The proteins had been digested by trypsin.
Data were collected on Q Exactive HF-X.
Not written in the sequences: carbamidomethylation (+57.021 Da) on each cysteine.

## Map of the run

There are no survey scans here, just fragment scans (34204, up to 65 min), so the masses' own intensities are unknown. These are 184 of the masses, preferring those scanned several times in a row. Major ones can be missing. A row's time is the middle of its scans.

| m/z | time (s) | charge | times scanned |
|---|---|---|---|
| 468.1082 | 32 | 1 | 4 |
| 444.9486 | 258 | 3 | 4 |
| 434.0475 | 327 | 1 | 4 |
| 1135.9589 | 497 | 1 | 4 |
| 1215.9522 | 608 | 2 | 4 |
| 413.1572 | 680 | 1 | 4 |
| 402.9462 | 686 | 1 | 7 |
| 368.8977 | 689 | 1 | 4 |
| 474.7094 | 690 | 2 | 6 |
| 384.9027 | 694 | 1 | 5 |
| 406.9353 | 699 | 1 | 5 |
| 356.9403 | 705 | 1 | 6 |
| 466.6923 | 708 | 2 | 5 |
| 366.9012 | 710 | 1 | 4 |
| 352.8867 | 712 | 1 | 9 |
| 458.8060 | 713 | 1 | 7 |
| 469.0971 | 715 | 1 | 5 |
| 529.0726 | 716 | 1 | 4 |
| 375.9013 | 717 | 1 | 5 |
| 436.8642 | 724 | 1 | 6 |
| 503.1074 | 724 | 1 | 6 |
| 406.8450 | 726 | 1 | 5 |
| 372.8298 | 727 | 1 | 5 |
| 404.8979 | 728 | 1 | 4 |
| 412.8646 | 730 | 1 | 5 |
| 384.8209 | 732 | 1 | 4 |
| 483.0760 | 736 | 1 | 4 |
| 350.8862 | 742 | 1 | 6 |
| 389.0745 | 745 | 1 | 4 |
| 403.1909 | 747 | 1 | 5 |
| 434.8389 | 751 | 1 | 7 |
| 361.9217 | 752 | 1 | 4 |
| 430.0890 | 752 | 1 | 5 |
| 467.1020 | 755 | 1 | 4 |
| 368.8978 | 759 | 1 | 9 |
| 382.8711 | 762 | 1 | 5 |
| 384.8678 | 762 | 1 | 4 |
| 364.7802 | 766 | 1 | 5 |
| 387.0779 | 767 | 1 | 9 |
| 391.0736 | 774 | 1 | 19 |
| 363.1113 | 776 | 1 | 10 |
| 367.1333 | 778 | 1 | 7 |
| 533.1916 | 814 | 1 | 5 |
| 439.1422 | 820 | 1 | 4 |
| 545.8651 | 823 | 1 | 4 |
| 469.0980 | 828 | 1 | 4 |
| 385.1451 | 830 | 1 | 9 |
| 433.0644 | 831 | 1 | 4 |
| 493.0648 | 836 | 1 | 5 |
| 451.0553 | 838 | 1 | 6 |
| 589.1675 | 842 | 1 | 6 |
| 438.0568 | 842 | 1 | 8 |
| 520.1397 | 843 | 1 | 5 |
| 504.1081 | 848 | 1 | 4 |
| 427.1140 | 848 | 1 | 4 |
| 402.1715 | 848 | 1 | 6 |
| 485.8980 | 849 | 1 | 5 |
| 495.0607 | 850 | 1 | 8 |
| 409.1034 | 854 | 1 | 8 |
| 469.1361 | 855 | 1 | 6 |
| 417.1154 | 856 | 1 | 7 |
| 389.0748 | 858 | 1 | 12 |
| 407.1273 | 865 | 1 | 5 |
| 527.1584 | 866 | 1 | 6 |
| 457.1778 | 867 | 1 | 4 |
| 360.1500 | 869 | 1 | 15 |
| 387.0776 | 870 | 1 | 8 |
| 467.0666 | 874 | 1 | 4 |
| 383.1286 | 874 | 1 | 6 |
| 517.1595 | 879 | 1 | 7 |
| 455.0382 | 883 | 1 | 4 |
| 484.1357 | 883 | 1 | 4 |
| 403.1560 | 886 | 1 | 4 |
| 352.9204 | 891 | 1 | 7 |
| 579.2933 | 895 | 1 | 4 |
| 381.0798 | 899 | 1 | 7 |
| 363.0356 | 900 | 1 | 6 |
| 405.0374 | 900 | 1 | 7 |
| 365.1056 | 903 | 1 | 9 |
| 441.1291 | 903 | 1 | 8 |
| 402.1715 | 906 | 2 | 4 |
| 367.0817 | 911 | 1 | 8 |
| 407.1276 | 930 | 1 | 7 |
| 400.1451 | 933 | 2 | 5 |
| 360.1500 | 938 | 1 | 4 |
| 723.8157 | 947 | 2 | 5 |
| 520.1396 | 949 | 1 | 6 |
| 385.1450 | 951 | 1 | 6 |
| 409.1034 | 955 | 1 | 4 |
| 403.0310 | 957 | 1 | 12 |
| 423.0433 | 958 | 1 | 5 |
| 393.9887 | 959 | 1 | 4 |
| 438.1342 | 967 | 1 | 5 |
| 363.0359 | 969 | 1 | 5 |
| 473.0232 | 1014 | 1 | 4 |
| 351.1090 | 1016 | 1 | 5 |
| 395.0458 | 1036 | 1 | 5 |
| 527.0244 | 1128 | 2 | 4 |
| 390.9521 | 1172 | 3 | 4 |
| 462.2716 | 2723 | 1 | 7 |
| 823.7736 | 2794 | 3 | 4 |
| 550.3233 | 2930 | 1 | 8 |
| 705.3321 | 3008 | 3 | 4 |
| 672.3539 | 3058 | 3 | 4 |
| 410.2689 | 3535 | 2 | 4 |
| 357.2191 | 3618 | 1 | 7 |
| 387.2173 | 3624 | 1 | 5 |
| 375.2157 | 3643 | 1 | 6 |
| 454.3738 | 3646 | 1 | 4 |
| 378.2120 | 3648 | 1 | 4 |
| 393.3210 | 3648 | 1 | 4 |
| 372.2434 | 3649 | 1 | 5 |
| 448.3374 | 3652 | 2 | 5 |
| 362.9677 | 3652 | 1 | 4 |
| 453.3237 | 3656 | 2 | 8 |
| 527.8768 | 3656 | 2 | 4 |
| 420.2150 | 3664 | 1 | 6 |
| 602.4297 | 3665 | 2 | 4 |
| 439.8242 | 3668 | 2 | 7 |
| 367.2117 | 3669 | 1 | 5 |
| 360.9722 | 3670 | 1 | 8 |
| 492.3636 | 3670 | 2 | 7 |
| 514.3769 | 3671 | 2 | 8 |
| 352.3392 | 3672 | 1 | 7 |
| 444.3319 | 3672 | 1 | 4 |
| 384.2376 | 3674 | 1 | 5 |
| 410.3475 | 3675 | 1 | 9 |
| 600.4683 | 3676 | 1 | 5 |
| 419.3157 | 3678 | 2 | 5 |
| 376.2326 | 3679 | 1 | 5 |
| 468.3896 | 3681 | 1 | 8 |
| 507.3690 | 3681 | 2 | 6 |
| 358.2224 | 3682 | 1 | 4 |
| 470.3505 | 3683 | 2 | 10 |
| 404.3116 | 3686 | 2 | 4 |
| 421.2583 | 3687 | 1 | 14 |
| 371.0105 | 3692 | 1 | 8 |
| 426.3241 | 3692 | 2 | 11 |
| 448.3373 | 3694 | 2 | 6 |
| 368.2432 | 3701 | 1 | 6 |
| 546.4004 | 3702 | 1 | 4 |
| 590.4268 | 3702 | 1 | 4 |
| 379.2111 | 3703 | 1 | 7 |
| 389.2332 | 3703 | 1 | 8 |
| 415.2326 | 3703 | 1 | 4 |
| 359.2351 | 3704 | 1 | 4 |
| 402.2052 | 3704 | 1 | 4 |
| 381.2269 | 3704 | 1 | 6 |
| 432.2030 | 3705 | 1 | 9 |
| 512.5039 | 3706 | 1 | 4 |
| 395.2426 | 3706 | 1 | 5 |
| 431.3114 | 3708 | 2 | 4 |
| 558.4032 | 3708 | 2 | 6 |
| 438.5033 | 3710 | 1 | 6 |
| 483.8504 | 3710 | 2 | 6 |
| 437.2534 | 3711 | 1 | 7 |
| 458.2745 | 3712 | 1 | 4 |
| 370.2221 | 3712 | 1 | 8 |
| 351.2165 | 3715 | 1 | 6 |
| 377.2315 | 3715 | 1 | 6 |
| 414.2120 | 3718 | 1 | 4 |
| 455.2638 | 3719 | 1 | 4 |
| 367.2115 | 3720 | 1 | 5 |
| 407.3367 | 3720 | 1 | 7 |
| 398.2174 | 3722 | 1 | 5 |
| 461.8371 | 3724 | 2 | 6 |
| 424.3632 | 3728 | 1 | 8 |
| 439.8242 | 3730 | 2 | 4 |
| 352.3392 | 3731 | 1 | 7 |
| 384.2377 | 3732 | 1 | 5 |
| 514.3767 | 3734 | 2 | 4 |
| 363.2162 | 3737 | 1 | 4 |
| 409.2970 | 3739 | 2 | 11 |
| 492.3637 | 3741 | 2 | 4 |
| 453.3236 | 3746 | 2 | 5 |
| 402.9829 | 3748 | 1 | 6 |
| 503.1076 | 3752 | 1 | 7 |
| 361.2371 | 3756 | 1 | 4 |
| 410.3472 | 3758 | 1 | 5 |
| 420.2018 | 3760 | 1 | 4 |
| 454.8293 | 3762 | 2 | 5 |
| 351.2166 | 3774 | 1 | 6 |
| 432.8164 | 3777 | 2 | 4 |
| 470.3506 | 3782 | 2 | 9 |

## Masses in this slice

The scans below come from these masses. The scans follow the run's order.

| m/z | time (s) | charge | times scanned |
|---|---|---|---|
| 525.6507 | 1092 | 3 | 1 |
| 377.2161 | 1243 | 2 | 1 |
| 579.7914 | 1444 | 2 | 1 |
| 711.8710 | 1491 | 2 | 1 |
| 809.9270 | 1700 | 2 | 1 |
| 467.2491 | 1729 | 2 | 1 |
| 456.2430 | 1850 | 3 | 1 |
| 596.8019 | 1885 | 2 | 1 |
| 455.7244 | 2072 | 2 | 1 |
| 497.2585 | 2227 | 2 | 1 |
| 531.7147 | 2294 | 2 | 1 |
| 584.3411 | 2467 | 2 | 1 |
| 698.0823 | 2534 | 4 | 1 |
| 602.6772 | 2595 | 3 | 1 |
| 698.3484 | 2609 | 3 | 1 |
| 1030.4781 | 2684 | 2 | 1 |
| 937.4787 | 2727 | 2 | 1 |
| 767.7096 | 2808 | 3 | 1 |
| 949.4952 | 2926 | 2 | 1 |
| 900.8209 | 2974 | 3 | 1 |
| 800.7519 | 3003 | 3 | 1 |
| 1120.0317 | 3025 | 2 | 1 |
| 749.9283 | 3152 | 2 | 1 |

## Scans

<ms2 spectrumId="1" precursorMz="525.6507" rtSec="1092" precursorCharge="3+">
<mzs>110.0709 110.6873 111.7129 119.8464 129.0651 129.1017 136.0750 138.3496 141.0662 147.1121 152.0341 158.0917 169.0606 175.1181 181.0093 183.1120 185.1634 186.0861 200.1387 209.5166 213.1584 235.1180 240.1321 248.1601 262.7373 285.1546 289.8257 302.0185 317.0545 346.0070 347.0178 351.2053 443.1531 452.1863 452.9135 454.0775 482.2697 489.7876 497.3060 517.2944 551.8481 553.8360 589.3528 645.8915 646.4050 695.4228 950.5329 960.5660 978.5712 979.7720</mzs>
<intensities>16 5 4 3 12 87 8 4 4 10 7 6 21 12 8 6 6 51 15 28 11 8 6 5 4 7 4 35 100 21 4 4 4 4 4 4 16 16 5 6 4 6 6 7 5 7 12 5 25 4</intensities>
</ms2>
Peak assignments: 110.0709 -> imm. H, 129.1017 -> y1-H2O, 147.1121 -> y1, 158.0917 -> a2, 169.0606 -> b2-NH3, 186.0861 -> b2, 248.1601 -> y2, 285.1546 -> b3, 482.2697 -> y4, 489.7876 -> y9 2+, 497.3060 -> int PGSIK(me), 553.8360 -> y10 2+, 589.3528 -> y11 2+, 645.8915 -> y12 2+, 695.4228 -> y13 2+, 960.5660 -> y9-H2O, 978.5712 -> y9
Shortlist:
1. GQVLAKPGSIK(me)PHTK	likely, 80%

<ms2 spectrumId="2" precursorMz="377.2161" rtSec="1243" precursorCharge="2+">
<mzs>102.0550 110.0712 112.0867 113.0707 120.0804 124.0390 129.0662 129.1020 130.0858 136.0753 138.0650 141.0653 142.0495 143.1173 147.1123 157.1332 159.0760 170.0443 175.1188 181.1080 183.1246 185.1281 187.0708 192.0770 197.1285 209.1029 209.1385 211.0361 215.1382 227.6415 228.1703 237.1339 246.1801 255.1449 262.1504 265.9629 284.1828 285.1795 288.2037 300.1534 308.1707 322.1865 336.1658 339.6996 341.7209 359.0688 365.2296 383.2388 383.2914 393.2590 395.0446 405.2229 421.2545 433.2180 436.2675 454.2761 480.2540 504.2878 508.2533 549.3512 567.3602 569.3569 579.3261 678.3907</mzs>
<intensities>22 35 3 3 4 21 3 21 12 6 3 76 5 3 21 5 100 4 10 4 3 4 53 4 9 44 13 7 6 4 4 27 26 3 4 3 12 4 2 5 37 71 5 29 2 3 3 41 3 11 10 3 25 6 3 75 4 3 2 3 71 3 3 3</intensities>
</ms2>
Peak assignments: 110.0712 -> imm. H, 129.1020 -> y1-H2O, 130.0858 -> y1-NH3, 147.1123 -> y1, 157.1332 -> int LA-CO, 159.0760 -> a2, 181.1080 -> int AH-CO, 185.1281 -> int LA, 187.0708 -> b2, 209.1029 -> int AH, 209.1385 -> int HV-CO, 227.6415 -> y4 2+, 228.1703 -> y2-H2O, 237.1339 -> int HV, 246.1801 -> y2, 284.1828 -> y5 2+, 300.1534 -> b3, 308.1707 -> int AHV, 322.1865 -> int LAH, 365.2296 -> y3-H2O, 383.2388 -> y3, 421.2545 -> int LAHV, 436.2675 -> y4-H2O, 454.2761 -> y4, 480.2540 -> a5, 508.2533 -> b5, 567.3602 -> y5
Shortlist:
1. ADLAHVK	confident, 98%

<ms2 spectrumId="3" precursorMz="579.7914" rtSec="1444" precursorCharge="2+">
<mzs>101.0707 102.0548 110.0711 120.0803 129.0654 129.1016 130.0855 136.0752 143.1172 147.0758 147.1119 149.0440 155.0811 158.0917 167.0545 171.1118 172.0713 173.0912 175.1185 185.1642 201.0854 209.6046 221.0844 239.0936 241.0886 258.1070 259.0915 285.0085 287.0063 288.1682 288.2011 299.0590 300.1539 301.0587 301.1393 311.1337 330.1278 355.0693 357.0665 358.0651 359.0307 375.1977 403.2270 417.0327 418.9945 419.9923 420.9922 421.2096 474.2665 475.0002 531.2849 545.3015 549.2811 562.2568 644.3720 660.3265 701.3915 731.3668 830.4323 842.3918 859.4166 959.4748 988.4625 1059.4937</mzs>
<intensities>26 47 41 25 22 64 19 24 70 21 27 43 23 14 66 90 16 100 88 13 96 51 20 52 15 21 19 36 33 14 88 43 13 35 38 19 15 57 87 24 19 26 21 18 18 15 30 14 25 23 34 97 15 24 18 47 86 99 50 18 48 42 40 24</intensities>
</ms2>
Peak assignments: 101.0707 -> imm. Q, 102.0548 -> imm. E, 143.1172 -> a2, 158.0917 -> y1-NH3, 171.1118 -> b2, 175.1185 -> y1, 288.2011 -> y2, 300.1539 -> b3, 403.2270 -> y3, 421.2096 -> y7-H2O 2+, 531.2849 -> y4, 660.3265 -> y5, 731.3668 -> y6, 842.3918 -> y7-NH3, 859.4166 -> y7, 988.4625 -> y8, 1059.4937 -> y9
Shortlist:
1. VAEQAEQDLR	confident, 99%

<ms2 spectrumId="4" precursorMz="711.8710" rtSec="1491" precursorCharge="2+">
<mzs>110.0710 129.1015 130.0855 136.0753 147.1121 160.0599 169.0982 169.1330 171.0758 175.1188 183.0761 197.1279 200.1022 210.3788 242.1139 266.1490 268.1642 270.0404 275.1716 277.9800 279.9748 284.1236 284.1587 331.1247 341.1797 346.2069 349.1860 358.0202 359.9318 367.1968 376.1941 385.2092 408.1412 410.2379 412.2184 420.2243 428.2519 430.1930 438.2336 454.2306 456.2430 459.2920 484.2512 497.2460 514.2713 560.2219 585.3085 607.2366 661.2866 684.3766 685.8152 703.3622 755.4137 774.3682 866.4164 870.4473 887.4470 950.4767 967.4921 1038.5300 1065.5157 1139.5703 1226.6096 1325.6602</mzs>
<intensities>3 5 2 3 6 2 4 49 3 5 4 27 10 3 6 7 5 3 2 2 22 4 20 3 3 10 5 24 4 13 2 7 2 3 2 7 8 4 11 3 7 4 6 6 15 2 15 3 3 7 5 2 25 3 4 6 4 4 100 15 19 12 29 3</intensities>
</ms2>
Peak assignments: 169.0982 -> int AP, 169.1330 -> a2, 175.1188 -> y1, 197.1279 -> b2, 266.1490 -> b3-H2O, 268.1642 -> int VAP, 284.1236 -> int APD, 284.1587 -> b3, 367.1968 -> b4-H2O, 385.2092 -> b4, 428.2519 -> a5, 438.2336 -> b5-H2O, 454.2306 -> int PDAVA, 456.2430 -> b5, 484.2512 -> y9 2+, 497.2460 -> y4-NH3, 514.2713 -> y4, 585.3085 -> y5, 684.3766 -> y6, 703.3622 -> precursor-NH3 2+, 755.4137 -> y7, 870.4473 -> y8, 967.4921 -> y9, 1038.5300 -> y10, 1139.5703 -> y11, 1226.6096 -> y12
Shortlist:
1. PVSTAPDAVAPQNR	confident, 99%

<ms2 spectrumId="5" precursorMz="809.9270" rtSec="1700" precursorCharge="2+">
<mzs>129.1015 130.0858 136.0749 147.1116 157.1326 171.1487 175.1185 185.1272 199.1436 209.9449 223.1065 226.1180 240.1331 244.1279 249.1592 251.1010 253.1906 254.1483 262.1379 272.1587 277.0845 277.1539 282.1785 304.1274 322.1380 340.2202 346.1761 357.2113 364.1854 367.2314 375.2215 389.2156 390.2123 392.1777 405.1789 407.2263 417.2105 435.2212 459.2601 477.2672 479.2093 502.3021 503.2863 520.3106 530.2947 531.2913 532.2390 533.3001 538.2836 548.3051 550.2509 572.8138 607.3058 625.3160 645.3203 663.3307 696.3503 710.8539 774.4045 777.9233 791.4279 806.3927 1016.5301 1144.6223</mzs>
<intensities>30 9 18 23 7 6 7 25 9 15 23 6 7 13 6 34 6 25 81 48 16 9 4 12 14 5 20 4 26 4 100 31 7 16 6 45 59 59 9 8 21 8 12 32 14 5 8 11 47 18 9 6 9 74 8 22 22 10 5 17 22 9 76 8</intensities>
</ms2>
Peak assignments: 171.1487 -> a2, 175.1185 -> y1, 199.1436 -> b2, 282.1785 -> b3-CH4SO, 346.1761 -> b3, 407.2263 -> b7 2+, 533.3001 -> y5, 572.8138 -> y11 2+, 710.8539 -> y13 2+, 777.9233 -> precursor-CH4SO 2+, 806.3927 -> y8, 1016.5301 -> y10, 1144.6223 -> y11
Shortlist:
1. VVM(ox)EKPLGTDLASSR	confident, 99%

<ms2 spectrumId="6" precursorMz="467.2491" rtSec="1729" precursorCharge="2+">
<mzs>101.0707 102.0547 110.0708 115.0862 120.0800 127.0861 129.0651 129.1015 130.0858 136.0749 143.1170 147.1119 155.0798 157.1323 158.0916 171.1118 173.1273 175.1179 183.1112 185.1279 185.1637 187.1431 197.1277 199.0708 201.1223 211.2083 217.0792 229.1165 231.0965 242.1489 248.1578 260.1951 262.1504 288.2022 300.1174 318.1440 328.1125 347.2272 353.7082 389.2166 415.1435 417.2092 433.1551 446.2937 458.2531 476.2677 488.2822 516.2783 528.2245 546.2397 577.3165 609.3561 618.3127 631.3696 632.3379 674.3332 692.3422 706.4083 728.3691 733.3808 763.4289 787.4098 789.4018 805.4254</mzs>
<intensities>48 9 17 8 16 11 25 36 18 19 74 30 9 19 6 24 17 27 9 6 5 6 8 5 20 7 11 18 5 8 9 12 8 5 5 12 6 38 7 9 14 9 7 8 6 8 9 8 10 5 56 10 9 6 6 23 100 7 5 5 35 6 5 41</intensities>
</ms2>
Peak assignments: 101.0707 -> a2, 102.0547 -> imm. E, 129.0651 -> b2, 129.1015 -> y1-H2O, 130.0858 -> y1-NH3, 147.1119 -> y1, 157.1323 -> int AL-CO, 173.1273 -> int SL-CO, 183.1112 -> int SL-H2O, 185.1279 -> int AL, 199.0708 -> int DT-H2O, 201.1223 -> int SL, 217.0792 -> int DT, 229.1165 -> int LD, 231.0965 -> int TE, 242.1489 -> b3, 260.1951 -> y2, 347.2272 -> y3, 433.1551 -> int DTES, 458.2531 -> y4-H2O, 476.2677 -> y4, 577.3165 -> y5, 674.3332 -> y6-H2O, 692.3422 -> y6, 787.4098 -> y7-H2O, 805.4254 -> y7
Shortlist:
1. GALDTESLK	confident, 99%

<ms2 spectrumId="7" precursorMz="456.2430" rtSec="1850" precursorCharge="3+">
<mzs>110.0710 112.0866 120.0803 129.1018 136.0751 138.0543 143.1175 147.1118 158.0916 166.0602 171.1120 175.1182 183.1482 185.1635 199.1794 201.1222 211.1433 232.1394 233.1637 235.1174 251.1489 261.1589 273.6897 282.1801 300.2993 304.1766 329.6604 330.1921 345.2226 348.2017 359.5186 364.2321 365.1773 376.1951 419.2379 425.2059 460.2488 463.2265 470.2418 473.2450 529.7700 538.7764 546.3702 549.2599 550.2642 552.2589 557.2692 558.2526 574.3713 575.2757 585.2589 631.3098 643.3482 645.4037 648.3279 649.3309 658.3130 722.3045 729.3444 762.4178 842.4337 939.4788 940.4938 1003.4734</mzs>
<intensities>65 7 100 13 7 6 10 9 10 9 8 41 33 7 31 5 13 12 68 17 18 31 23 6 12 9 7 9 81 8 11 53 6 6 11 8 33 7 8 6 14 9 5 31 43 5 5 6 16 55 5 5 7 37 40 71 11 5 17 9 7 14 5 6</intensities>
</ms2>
Peak assignments: 110.0710 -> imm. H, 112.0866 -> imm. R-NH3, 158.0916 -> y1-NH3, 175.1182 -> y1, 199.1794 -> a2, 282.1801 -> int PIA, 345.2226 -> y3, 348.2017 -> int IHP, 364.2321 -> b3, 419.2379 -> int HPIA, 460.2488 -> y4, 546.3702 -> a5, 557.2692 -> y5-H2O, 558.2526 -> y5-NH3, 574.3713 -> b5, 575.2757 -> y5, 645.4037 -> b6, 658.3130 -> y6-CH4SO, 722.3045 -> y6, 729.3444 -> y7-CH4SO, 842.4337 -> y8-CH4SO, 939.4788 -> y9-CH4SO, 1003.4734 -> y9
Shortlist:
1. LIHPIAM(ox)DDGLR	confident, 99%

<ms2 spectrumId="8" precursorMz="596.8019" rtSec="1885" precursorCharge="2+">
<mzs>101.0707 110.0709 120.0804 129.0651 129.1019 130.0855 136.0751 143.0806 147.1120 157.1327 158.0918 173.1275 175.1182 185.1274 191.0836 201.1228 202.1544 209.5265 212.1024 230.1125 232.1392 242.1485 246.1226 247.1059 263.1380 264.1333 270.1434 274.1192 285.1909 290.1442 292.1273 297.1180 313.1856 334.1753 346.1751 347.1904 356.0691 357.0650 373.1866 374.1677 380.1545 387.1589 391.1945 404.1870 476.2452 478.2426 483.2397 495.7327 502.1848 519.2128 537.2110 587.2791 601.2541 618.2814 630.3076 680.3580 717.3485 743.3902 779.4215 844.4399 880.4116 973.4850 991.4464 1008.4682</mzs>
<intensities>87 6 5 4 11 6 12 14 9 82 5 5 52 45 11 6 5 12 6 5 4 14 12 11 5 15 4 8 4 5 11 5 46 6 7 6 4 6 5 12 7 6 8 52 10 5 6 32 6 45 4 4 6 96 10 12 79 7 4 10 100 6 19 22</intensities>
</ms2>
Peak assignments: 101.0707 -> imm. Q, 136.0751 -> imm. Y, 157.1327 -> a2, 158.0918 -> y1-NH3, 175.1182 -> y1, 185.1274 -> b2, 242.1485 -> int LQ, 263.1380 -> int YV, 264.1333 -> int QY-CO, 285.1909 -> a3, 290.1442 -> y2, 292.1273 -> int QY, 313.1856 -> b3, 387.1589 -> y3-NH3, 391.1945 -> int QYV, 404.1870 -> y3, 476.2452 -> b4, 495.7327 -> y8-H2O 2+, 502.1848 -> y4-NH3, 519.2128 -> y4, 601.2541 -> y5-NH3, 618.2814 -> y5, 717.3485 -> y6, 880.4116 -> y7, 991.4464 -> y8-NH3, 1008.4682 -> y8
Shortlist:
1. ALQYVVDNDR	confident, 99%

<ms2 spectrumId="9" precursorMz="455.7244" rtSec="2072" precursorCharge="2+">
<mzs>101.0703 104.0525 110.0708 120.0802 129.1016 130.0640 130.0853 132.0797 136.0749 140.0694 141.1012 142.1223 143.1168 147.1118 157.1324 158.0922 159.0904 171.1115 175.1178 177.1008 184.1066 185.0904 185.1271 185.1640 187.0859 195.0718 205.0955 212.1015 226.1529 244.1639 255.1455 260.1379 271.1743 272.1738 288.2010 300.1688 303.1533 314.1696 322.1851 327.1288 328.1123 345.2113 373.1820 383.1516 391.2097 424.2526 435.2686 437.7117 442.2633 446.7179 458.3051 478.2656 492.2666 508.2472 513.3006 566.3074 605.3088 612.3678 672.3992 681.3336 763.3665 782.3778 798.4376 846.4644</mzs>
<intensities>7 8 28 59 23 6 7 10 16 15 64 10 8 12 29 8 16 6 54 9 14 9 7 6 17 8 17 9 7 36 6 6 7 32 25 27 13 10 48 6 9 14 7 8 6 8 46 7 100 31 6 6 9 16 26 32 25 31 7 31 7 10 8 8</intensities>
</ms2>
Peak assignments: 120.0802 -> imm. F, 158.0922 -> y1-NH3, 175.1178 -> y1, 177.1008 -> a2, 187.0859 -> b2-H2O, 205.0955 -> b2, 303.1533 -> y5 2+, 322.1851 -> y2, 373.1820 -> y7-H2O 2+, 446.7179 -> precursor-H2O 2+, 508.2472 -> y4, 763.3665 -> y7
Shortlist:
1. FGTPADFR	probable, 95%
Apparently also in the isolation window: QTDMFIR, charge 2, m/z 455.73; its peaks: 288.2010 -> y2, 435.2686 -> y3, 566.3074 -> y4, 681.3336 -> y5, 782.3778 -> y6

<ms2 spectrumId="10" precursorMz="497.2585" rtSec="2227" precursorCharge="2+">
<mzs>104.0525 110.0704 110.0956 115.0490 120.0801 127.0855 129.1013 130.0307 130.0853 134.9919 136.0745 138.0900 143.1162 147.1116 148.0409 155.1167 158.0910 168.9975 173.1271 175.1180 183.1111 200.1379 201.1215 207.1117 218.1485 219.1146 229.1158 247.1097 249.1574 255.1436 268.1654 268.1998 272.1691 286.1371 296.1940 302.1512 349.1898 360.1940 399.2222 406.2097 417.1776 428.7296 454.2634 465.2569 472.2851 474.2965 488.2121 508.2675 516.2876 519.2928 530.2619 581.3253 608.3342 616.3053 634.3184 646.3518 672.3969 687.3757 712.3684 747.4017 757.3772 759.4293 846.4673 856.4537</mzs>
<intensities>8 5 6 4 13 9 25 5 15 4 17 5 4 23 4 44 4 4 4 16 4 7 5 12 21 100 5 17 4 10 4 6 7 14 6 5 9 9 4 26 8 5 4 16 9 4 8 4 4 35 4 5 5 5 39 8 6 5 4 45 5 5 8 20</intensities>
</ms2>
Peak assignments: 104.0525 -> imm. M, 129.1013 -> y1-H2O, 130.0853 -> y1-NH3, 147.1116 -> y1, 183.1111 -> b2-CH4SO, 200.1379 -> y2-H2O, 201.1215 -> y2-NH3, 218.1485 -> y2, 219.1146 -> a2, 229.1158 -> int ID, 247.1097 -> b2, 286.1371 -> int DLG, 296.1940 -> b3-CH4SO, 302.1512 -> int LGM, 349.1898 -> y3, 360.1940 -> b3, 399.2222 -> int IDLG, 406.2097 -> y4, 417.1776 -> int DLGM, 465.2569 -> precursor-CH4SO 2+, 519.2928 -> y5, 581.3253 -> b6-CH4SO, 616.3053 -> y6-H2O, 634.3184 -> y6, 712.3684 -> b7-CH4SO, 747.4017 -> y7, 846.4673 -> y8
Shortlist:
1. M(ox)VIDLGMAK	confident, 99%

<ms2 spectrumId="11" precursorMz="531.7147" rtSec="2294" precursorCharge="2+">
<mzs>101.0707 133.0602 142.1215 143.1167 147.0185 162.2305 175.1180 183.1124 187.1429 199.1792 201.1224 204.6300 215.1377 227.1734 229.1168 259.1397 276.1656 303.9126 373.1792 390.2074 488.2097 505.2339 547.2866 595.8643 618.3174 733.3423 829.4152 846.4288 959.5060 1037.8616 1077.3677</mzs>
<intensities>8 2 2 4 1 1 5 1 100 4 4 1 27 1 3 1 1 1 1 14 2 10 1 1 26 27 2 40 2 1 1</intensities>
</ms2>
Peak assignments: no assignments
Shortlist: unidentified
A peptide near this m/z would explain some peaks: TLLDIDNTR, charge 2, m/z 530.79; its peaks: 175.1180 -> y1, 215.1377 -> b2, 276.1656 -> y2, 390.2074 -> y3, 505.2339 -> y4, 618.3174 -> y5, 733.3423 -> y6, 846.4288 -> y7

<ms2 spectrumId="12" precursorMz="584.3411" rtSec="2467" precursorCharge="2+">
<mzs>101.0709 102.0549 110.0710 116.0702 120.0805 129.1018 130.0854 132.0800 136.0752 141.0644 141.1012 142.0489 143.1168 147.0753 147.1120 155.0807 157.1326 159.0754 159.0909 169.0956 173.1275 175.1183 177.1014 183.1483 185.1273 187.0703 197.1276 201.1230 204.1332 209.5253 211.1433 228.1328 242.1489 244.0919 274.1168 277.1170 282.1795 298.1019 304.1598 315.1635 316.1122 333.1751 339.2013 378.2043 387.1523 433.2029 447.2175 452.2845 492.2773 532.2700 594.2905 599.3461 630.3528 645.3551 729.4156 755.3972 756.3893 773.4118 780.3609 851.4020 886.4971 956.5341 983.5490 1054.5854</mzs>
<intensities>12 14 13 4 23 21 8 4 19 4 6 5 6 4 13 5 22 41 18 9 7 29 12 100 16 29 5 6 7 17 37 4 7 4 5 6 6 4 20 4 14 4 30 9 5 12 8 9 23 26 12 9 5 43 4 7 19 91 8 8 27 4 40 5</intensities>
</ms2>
Peak assignments: 101.0709 -> imm. Q, 102.0549 -> imm. E, 157.1326 -> a2, 175.1183 -> y1, 185.1273 -> b2, 282.1795 -> b3, 304.1598 -> y2, 339.2013 -> int PIQ, 378.2043 -> y6-H2O 2+, 433.2029 -> y3, 452.2845 -> int PIQI, 492.2773 -> y8 2+, 532.2700 -> y4, 645.3551 -> y5, 755.3972 -> y6-H2O, 756.3893 -> y6-NH3, 773.4118 -> y6, 886.4971 -> y7, 983.5490 -> y8, 1054.5854 -> y9
Shortlist:
1. IAPIQIVEER	confident, 99%

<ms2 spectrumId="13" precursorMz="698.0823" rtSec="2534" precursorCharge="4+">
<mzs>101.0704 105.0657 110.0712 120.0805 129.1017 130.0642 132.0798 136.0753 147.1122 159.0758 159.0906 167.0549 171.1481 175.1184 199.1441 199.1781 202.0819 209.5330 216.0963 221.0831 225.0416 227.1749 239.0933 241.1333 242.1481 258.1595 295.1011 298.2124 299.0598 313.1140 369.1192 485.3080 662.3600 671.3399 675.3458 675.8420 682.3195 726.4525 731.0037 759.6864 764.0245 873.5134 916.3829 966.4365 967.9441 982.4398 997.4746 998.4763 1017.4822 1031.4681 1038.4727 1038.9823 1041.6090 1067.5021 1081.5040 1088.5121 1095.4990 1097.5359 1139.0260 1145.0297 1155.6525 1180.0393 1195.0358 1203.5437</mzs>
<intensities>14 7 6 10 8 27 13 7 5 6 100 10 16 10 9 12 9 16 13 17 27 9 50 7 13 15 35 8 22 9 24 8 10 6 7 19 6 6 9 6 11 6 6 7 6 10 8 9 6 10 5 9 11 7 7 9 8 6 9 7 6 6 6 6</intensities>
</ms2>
Peak assignments: no assignments
Shortlist: no peptide assigned

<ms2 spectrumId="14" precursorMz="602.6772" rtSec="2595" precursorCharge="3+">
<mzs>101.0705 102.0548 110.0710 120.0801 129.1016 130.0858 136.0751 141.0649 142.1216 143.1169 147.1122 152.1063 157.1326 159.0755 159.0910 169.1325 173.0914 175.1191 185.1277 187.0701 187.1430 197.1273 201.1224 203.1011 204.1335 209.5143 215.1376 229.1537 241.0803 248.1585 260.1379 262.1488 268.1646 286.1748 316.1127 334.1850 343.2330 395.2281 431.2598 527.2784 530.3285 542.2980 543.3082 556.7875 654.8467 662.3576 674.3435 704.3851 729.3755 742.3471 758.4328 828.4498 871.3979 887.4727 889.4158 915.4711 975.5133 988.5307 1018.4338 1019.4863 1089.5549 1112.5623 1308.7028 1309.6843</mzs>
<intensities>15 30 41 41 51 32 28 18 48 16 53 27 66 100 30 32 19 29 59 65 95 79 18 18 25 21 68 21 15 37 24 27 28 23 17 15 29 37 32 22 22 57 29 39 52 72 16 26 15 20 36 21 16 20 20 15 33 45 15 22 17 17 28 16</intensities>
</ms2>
Peak assignments: no assignments
Shortlist: none found

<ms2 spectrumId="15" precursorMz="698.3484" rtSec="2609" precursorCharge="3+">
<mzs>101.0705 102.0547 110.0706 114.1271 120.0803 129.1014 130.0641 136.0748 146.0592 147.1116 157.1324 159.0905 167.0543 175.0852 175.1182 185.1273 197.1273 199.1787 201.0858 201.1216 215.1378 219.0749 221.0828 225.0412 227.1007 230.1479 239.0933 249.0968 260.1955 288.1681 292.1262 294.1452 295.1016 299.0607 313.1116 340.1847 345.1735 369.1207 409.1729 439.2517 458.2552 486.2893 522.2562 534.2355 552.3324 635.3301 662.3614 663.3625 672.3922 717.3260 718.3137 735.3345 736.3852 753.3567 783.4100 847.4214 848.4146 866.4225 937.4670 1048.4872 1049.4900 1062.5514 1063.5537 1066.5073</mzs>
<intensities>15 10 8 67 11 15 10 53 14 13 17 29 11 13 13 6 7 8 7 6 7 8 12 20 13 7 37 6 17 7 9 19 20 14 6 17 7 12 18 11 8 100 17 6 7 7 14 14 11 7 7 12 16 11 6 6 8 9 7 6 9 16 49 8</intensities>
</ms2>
Peak assignments: 101.0705 -> a1, 102.0547 -> imm. E, 110.0706 -> imm. H, 129.1014 -> y1-H2O, 136.0748 -> imm. Y, 147.1116 -> y1, 230.1479 -> y2-CH4SO, 249.0968 -> b2-NH3, 294.1452 -> y2, 345.1735 -> y3-CH4SO, 409.1729 -> y3, 458.2552 -> y4-CH4SO, 522.2562 -> y4, 635.3301 -> y5, 672.3922 -> y6-CH4SO, 735.3345 -> b7-H2O, 736.3852 -> y6, 753.3567 -> b7, 847.4214 -> y7-NH3, 848.4146 -> b8-H2O, 866.4225 -> b8, 937.4670 -> b9, 1048.4872 -> b10-H2O, 1049.4900 -> b10-NH3, 1066.5073 -> b10
Shortlist:
1. QHIGDTTLAEYQTIIDM(ox)K	confident, 99%

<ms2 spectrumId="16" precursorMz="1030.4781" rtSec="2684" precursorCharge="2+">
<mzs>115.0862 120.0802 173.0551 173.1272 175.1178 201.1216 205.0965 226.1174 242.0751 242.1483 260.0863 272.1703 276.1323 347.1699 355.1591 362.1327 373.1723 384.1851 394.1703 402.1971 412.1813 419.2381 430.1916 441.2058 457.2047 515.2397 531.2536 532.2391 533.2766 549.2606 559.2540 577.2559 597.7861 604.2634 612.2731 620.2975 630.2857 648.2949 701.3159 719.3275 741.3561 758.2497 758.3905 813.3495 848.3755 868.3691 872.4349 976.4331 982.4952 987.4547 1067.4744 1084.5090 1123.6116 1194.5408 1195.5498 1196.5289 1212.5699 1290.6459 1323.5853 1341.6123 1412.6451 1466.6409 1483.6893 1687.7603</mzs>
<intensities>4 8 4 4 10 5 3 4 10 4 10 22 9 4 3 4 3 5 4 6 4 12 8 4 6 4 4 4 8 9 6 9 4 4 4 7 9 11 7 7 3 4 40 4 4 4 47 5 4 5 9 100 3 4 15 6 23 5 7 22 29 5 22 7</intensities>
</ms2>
Peak assignments: 120.0802 -> imm. F, 173.0551 -> b2, 173.1272 -> int SL-CO, 175.1178 -> y1, 201.1216 -> int SL, 205.0965 -> int GF, 226.1174 -> int QP, 242.0751 -> b3-H2O, 260.0863 -> b3, 272.1703 -> y2, 276.1323 -> int GFA, 347.1699 -> int GFAA, 355.1591 -> b4-H2O, 373.1723 -> b4, 402.1971 -> a5, 412.1813 -> b5-H2O, 419.2381 -> y3, 430.1916 -> b5, 533.2766 -> y4, 549.2606 -> a6, 559.2540 -> b6-H2O, 577.2559 -> b6, 597.7861 -> y10-H2O 2+, 620.2975 -> a7, 630.2857 -> b7-H2O, 648.2949 -> b7, 701.3159 -> b8-H2O, 719.3275 -> b8, 741.3561 -> y6-NH3, 758.3905 -> y6, 848.3755 -> b9, 872.4349 -> y7, 976.4331 -> b10, 987.4547 -> y8, 1067.4744 -> y9-NH3, 1084.5090 -> y9, 1195.5498 -> y10-NH3, 1212.5699 -> y10, 1323.5853 -> y11-H2O, 1341.6123 -> y11, 1412.6451 -> y12, 1483.6893 -> y13, 1687.7603 -> y15
Shortlist:
1. N(deam)GSLGFAAEQPDNPQNFPR	confident, 99%

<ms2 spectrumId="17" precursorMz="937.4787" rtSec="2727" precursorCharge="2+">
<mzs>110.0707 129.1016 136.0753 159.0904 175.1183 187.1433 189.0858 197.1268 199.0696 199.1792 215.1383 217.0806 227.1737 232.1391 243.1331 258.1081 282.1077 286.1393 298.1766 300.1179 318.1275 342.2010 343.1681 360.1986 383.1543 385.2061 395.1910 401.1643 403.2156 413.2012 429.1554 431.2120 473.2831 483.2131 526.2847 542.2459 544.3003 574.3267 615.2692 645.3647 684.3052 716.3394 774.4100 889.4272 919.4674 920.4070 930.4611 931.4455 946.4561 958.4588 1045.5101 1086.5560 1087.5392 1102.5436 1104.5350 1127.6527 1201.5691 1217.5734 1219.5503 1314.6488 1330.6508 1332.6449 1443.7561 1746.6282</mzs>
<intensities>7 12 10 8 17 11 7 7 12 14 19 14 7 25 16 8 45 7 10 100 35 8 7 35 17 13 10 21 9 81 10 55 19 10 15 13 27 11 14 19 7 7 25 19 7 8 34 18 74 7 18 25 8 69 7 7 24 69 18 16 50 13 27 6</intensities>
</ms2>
Peak assignments: 175.1183 -> y1, 187.1433 -> int TI-CO, 189.0858 -> a2, 197.1268 -> int TI-H2O, 199.0696 -> b2-H2O, 199.1792 -> int II-CO, 215.1383 -> int TI, 217.0806 -> b2, 227.1737 -> int II, 232.1391 -> y2, 286.1393 -> int IDG, 300.1179 -> b3-H2O, 318.1275 -> b3, 342.2010 -> int IID, 343.1681 -> y3-NH3, 360.1986 -> y3, 385.2061 -> int IDGV, 401.1643 -> int VGDE, 403.2156 -> a4, 413.2012 -> b4-H2O, 431.2120 -> b4, 473.2831 -> y4, 526.2847 -> b5-H2O, 544.3003 -> b5, 574.3267 -> y5, 645.3647 -> y6, 774.4100 -> y7, 889.4272 -> y8, 946.4561 -> y9, 1045.5101 -> y10, 1102.5436 -> y11, 1217.5734 -> y12, 1330.6508 -> y13, 1443.7561 -> y14
Shortlist:
1. DTTIIIDGVGDEATIQGR	confident, 99%

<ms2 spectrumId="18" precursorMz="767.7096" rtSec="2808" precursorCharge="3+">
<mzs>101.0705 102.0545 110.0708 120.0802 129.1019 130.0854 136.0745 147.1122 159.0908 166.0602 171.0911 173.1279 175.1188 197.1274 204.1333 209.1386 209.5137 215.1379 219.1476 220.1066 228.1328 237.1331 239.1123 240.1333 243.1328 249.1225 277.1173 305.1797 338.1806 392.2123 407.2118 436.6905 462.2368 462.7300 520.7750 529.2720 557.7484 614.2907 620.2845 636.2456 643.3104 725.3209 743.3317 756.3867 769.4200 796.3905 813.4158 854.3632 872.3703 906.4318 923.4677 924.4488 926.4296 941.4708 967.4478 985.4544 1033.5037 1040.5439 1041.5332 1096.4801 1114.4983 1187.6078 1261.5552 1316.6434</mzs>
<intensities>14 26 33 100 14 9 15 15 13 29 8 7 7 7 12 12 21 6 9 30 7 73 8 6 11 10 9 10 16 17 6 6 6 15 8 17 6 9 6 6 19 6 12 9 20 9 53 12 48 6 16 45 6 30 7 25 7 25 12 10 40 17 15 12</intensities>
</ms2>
Peak assignments: 101.0705 -> imm. Q, 102.0545 -> imm. E, 110.0708 -> imm. H, 120.0802 -> imm. F, 129.1019 -> y1-H2O, 130.0854 -> y1-NH3, 147.1122 -> y1, 204.1333 -> y2, 209.1386 -> a2, 215.1379 -> int EI-CO, 228.1328 -> int VQ, 237.1331 -> b2, 239.1123 -> int HT, 243.1328 -> int EI, 249.1225 -> int TF, 277.1173 -> int FQ(deam), 305.1797 -> y3, 338.1806 -> b3, 392.2123 -> y4, 407.2118 -> y8 2+, 436.6905 -> b7 2+, 462.2368 -> y9-H2O 2+, 462.7300 -> y9-NH3 2+, 520.7750 -> y10 2+, 529.2720 -> y5, 557.7484 -> b9 2+, 614.2907 -> b5, 643.3104 -> y6, 725.3209 -> b6-H2O, 743.3317 -> b6, 756.3867 -> y7, 796.3905 -> y8-NH3, 813.4158 -> y8, 854.3632 -> b7-H2O, 872.3703 -> b7, 923.4677 -> y9-H2O, 924.4488 -> y9-NH3, 941.4708 -> y9, 967.4478 -> b8-H2O, 985.4544 -> b8, 1040.5439 -> y10, 1096.4801 -> b9-H2O, 1114.4983 -> b9, 1187.6078 -> y11, 1261.5552 -> b10, 1316.6434 -> y12
Shortlist:
1. VHTFQ(deam)EEIEFVQGLNHSTGK	confident, 98%

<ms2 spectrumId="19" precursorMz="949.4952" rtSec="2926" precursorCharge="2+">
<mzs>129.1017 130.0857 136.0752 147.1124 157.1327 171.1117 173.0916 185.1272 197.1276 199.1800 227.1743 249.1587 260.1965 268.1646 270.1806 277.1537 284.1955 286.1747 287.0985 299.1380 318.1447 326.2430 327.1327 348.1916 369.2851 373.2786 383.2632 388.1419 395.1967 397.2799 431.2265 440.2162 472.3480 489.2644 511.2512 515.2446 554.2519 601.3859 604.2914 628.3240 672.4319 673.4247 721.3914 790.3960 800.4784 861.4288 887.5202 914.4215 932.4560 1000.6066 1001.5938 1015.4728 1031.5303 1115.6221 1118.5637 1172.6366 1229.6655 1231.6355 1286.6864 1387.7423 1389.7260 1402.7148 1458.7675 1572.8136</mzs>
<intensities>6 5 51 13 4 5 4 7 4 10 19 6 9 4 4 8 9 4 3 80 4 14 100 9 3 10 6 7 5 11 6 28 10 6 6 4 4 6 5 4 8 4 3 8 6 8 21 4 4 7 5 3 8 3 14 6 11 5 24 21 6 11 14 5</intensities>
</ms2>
Peak assignments: no assignments
Shortlist: no peptide assigned

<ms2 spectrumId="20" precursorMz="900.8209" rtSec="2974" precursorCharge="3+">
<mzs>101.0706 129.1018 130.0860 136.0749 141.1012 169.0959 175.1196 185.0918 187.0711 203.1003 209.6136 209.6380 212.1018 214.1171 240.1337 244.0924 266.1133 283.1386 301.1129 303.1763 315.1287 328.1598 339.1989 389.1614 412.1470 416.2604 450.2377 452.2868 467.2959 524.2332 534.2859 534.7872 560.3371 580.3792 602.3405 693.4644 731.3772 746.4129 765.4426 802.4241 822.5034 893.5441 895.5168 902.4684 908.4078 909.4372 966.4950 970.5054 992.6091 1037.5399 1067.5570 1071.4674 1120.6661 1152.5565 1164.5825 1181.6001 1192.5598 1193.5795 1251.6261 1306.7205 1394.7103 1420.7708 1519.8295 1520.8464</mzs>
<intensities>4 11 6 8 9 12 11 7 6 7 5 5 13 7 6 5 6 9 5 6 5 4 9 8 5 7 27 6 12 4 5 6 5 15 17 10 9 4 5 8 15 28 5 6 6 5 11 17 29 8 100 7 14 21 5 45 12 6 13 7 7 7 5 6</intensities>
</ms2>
Peak assignments: 101.0706 -> imm. Q, 141.1012 -> int PA-CO, 169.0959 -> int PA, 175.1196 -> y1, 187.0711 -> int GE, 212.1018 -> int NP, 214.1171 -> int VN, 240.1337 -> int PAA, 244.0924 -> int GEG, 283.1386 -> int NPA, 301.1129 -> int GEGG, 303.1763 -> y2, 315.1287 -> int QGE, 328.1598 -> int GGVN, 339.1989 -> int PAAV, 416.2604 -> y3, 450.2377 -> y7 2+, 452.2868 -> int PAAVI, 467.2959 -> b5, 534.2859 -> y9 2+, 534.7872 -> y9 2+ isotope, 580.3792 -> b6, 602.3405 -> y4, 693.4644 -> b7, 731.3772 -> y5, 802.4241 -> y6, 822.5034 -> b8, 893.5441 -> b9, 970.5054 -> y8, 992.6091 -> b10, 1067.5570 -> y9, 1120.6661 -> b11, 1164.5825 -> y10-NH3, 1181.6001 -> y10, 1306.7205 -> b13, 1394.7103 -> y13, 1420.7708 -> b15, 1519.8295 -> b16
Shortlist:
1. KPAAVILEAVQGEGGVNPAPAEWLQR	confident, 99%

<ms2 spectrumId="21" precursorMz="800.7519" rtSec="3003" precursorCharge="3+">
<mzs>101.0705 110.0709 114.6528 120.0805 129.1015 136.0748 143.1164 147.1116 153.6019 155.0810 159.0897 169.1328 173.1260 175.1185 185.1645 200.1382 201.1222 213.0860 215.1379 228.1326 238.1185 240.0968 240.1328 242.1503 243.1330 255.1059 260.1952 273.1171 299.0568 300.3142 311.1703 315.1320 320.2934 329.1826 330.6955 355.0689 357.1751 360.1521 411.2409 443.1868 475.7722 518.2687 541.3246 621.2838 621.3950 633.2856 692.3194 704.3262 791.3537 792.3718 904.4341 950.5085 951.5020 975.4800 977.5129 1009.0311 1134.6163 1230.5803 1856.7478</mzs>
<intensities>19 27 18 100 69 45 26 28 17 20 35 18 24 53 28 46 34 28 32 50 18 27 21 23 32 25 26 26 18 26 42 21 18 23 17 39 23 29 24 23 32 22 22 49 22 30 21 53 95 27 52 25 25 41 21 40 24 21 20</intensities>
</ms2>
Peak assignments: 101.0705 -> imm. Q, 175.1185 -> y1, 200.1382 -> a2, 228.1326 -> b2, 311.1703 -> b3-H2O, 329.1826 -> b3, 357.1751 -> int PATS, 518.2687 -> y4, 541.3246 -> b5, 633.2856 -> y5, 704.3262 -> y6, 791.3537 -> y7, 904.4341 -> y8, 975.4800 -> y9, 1134.6163 -> y22-H2O 2+
Shortlist:
1. NITVLLEPATSASQALSADSQQR	probable, 90%

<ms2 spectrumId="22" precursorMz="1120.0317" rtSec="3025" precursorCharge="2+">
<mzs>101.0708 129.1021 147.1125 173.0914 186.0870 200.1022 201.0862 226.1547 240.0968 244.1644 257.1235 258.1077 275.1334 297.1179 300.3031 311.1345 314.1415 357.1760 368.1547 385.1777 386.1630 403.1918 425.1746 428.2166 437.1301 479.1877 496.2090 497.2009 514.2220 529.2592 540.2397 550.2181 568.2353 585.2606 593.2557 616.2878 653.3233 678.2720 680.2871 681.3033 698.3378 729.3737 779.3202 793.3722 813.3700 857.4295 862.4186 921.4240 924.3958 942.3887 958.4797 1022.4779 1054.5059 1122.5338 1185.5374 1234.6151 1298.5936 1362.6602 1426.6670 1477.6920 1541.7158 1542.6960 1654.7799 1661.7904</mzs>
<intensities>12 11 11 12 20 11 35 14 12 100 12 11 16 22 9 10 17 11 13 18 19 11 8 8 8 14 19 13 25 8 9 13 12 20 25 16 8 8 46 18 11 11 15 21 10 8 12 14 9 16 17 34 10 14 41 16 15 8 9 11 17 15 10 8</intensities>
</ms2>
Peak assignments: 101.0708 -> imm. Q, 129.1021 -> y1-H2O, 147.1125 -> y1, 173.0914 -> a2, 186.0870 -> int GQ, 200.1022 -> int QA, 201.0862 -> b2, 226.1547 -> y2-H2O, 240.0968 -> b3-H2O, 244.1644 -> y2, 257.1235 -> int QQ, 258.1077 -> b3, 314.1415 -> int GQQ, 357.1760 -> int LDQ, 368.1547 -> b4-H2O, 385.1777 -> int GQQA, 386.1630 -> b4, 437.1301 -> int SSM(ox)D, 496.2090 -> b5-H2O, 497.2009 -> b5-NH3, 514.2220 -> b5, 529.2592 -> y5-CH4SO, 568.2353 -> b6-NH3, 585.2606 -> b6, 593.2557 -> y5, 616.2878 -> y6-CH4SO, 680.2871 -> y6, 681.3033 -> b7-NH3, 698.3378 -> b7, 729.3737 -> y7-CH4SO, 793.3722 -> y7, 813.3700 -> b8, 857.4295 -> y8-CH4SO, 921.4240 -> y8, 924.3958 -> b9-NH3, 958.4797 -> y9-CH4SO, 1022.4779 -> y9, 1054.5059 -> b10, 1185.5374 -> y10, 1234.6151 -> y11-CH4SO, 1426.6670 -> y12, 1541.7158 -> y13, 1654.7799 -> y14
Shortlist:
1. AEGQQALDQLYTQLSSM(ox)DPK	confident, 99%

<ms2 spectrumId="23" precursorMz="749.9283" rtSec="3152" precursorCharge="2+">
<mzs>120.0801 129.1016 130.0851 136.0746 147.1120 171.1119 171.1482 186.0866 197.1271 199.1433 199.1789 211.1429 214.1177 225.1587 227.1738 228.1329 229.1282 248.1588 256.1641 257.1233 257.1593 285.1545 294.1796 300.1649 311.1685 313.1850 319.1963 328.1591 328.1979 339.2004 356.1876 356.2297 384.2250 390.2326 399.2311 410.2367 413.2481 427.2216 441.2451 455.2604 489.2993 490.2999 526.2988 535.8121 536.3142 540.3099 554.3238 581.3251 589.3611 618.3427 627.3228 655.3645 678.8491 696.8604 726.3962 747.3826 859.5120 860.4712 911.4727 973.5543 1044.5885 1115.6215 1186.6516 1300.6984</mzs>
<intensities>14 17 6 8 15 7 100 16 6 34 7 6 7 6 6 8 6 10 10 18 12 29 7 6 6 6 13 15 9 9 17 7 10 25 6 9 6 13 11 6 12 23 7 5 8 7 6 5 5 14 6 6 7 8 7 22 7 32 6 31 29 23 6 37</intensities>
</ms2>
Peak assignments: 129.1016 -> y1-H2O, 130.0851 -> y1-NH3, 147.1120 -> y1, 171.1119 -> int VA, 171.1482 -> a2, 186.0866 -> int GGA, 199.1433 -> b2, 199.1789 -> int LL-CO, 214.1177 -> int VGG, 227.1738 -> int LL, 248.1588 -> y2, 256.1641 -> b3, 257.1233 -> int GGAA, 285.1545 -> int VGGA, 313.1850 -> b4, 319.1963 -> y3, 356.2297 -> a5, 384.2250 -> b5, 390.2326 -> y4, 455.2604 -> b6, 489.2993 -> y5, 526.2988 -> b7, 618.3427 -> y6, 747.3826 -> y7, 860.4712 -> y8, 973.5543 -> y9, 1044.5885 -> y10, 1115.6215 -> y11, 1186.6516 -> y12, 1300.6984 -> y14
Shortlist:
1. VVGGAAALLEEVAATK	confident, 99%

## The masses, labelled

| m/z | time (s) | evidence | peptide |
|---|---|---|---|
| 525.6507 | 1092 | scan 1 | GQVLAKPGSIK(me)PHTK (uncertain) |
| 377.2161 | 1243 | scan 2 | ADLAHVK |
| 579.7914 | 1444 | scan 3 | VAEQAEQDLR |
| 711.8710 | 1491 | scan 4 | PVSTAPDAVAPQNR |
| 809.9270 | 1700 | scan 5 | VVM(ox)EKPLGTDLASSR |
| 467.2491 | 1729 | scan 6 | GALDTESLK |
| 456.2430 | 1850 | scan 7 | LIHPIAM(ox)DDGLR |
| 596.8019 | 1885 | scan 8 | ALQYVVDNDR |
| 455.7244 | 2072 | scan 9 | FGTPADFR |
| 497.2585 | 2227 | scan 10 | M(ox)VIDLGMAK |
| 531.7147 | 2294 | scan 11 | not assigned |
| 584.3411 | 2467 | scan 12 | IAPIQIVEER |
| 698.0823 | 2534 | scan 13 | not assigned |
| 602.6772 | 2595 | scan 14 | not assigned |
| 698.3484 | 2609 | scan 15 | QHIGDTTLAEYQTIIDM(ox)K |
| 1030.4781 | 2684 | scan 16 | N(deam)GSLGFAAEQPDNPQNFPR |
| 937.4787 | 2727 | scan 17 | DTTIIIDGVGDEATIQGR |
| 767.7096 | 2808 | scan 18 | VHTFQ(deam)EEIEFVQGLNHSTGK |
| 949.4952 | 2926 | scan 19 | not assigned |
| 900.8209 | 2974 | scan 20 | KPAAVILEAVQGEGGVNPAPAEWLQR |
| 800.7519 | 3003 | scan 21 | NITVLLEPATSASQALSADSQQR |
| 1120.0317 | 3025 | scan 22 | AEGQQALDQLYTQLSSM(ox)DPK |
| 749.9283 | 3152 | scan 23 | VVGGAAALLEEVAATK |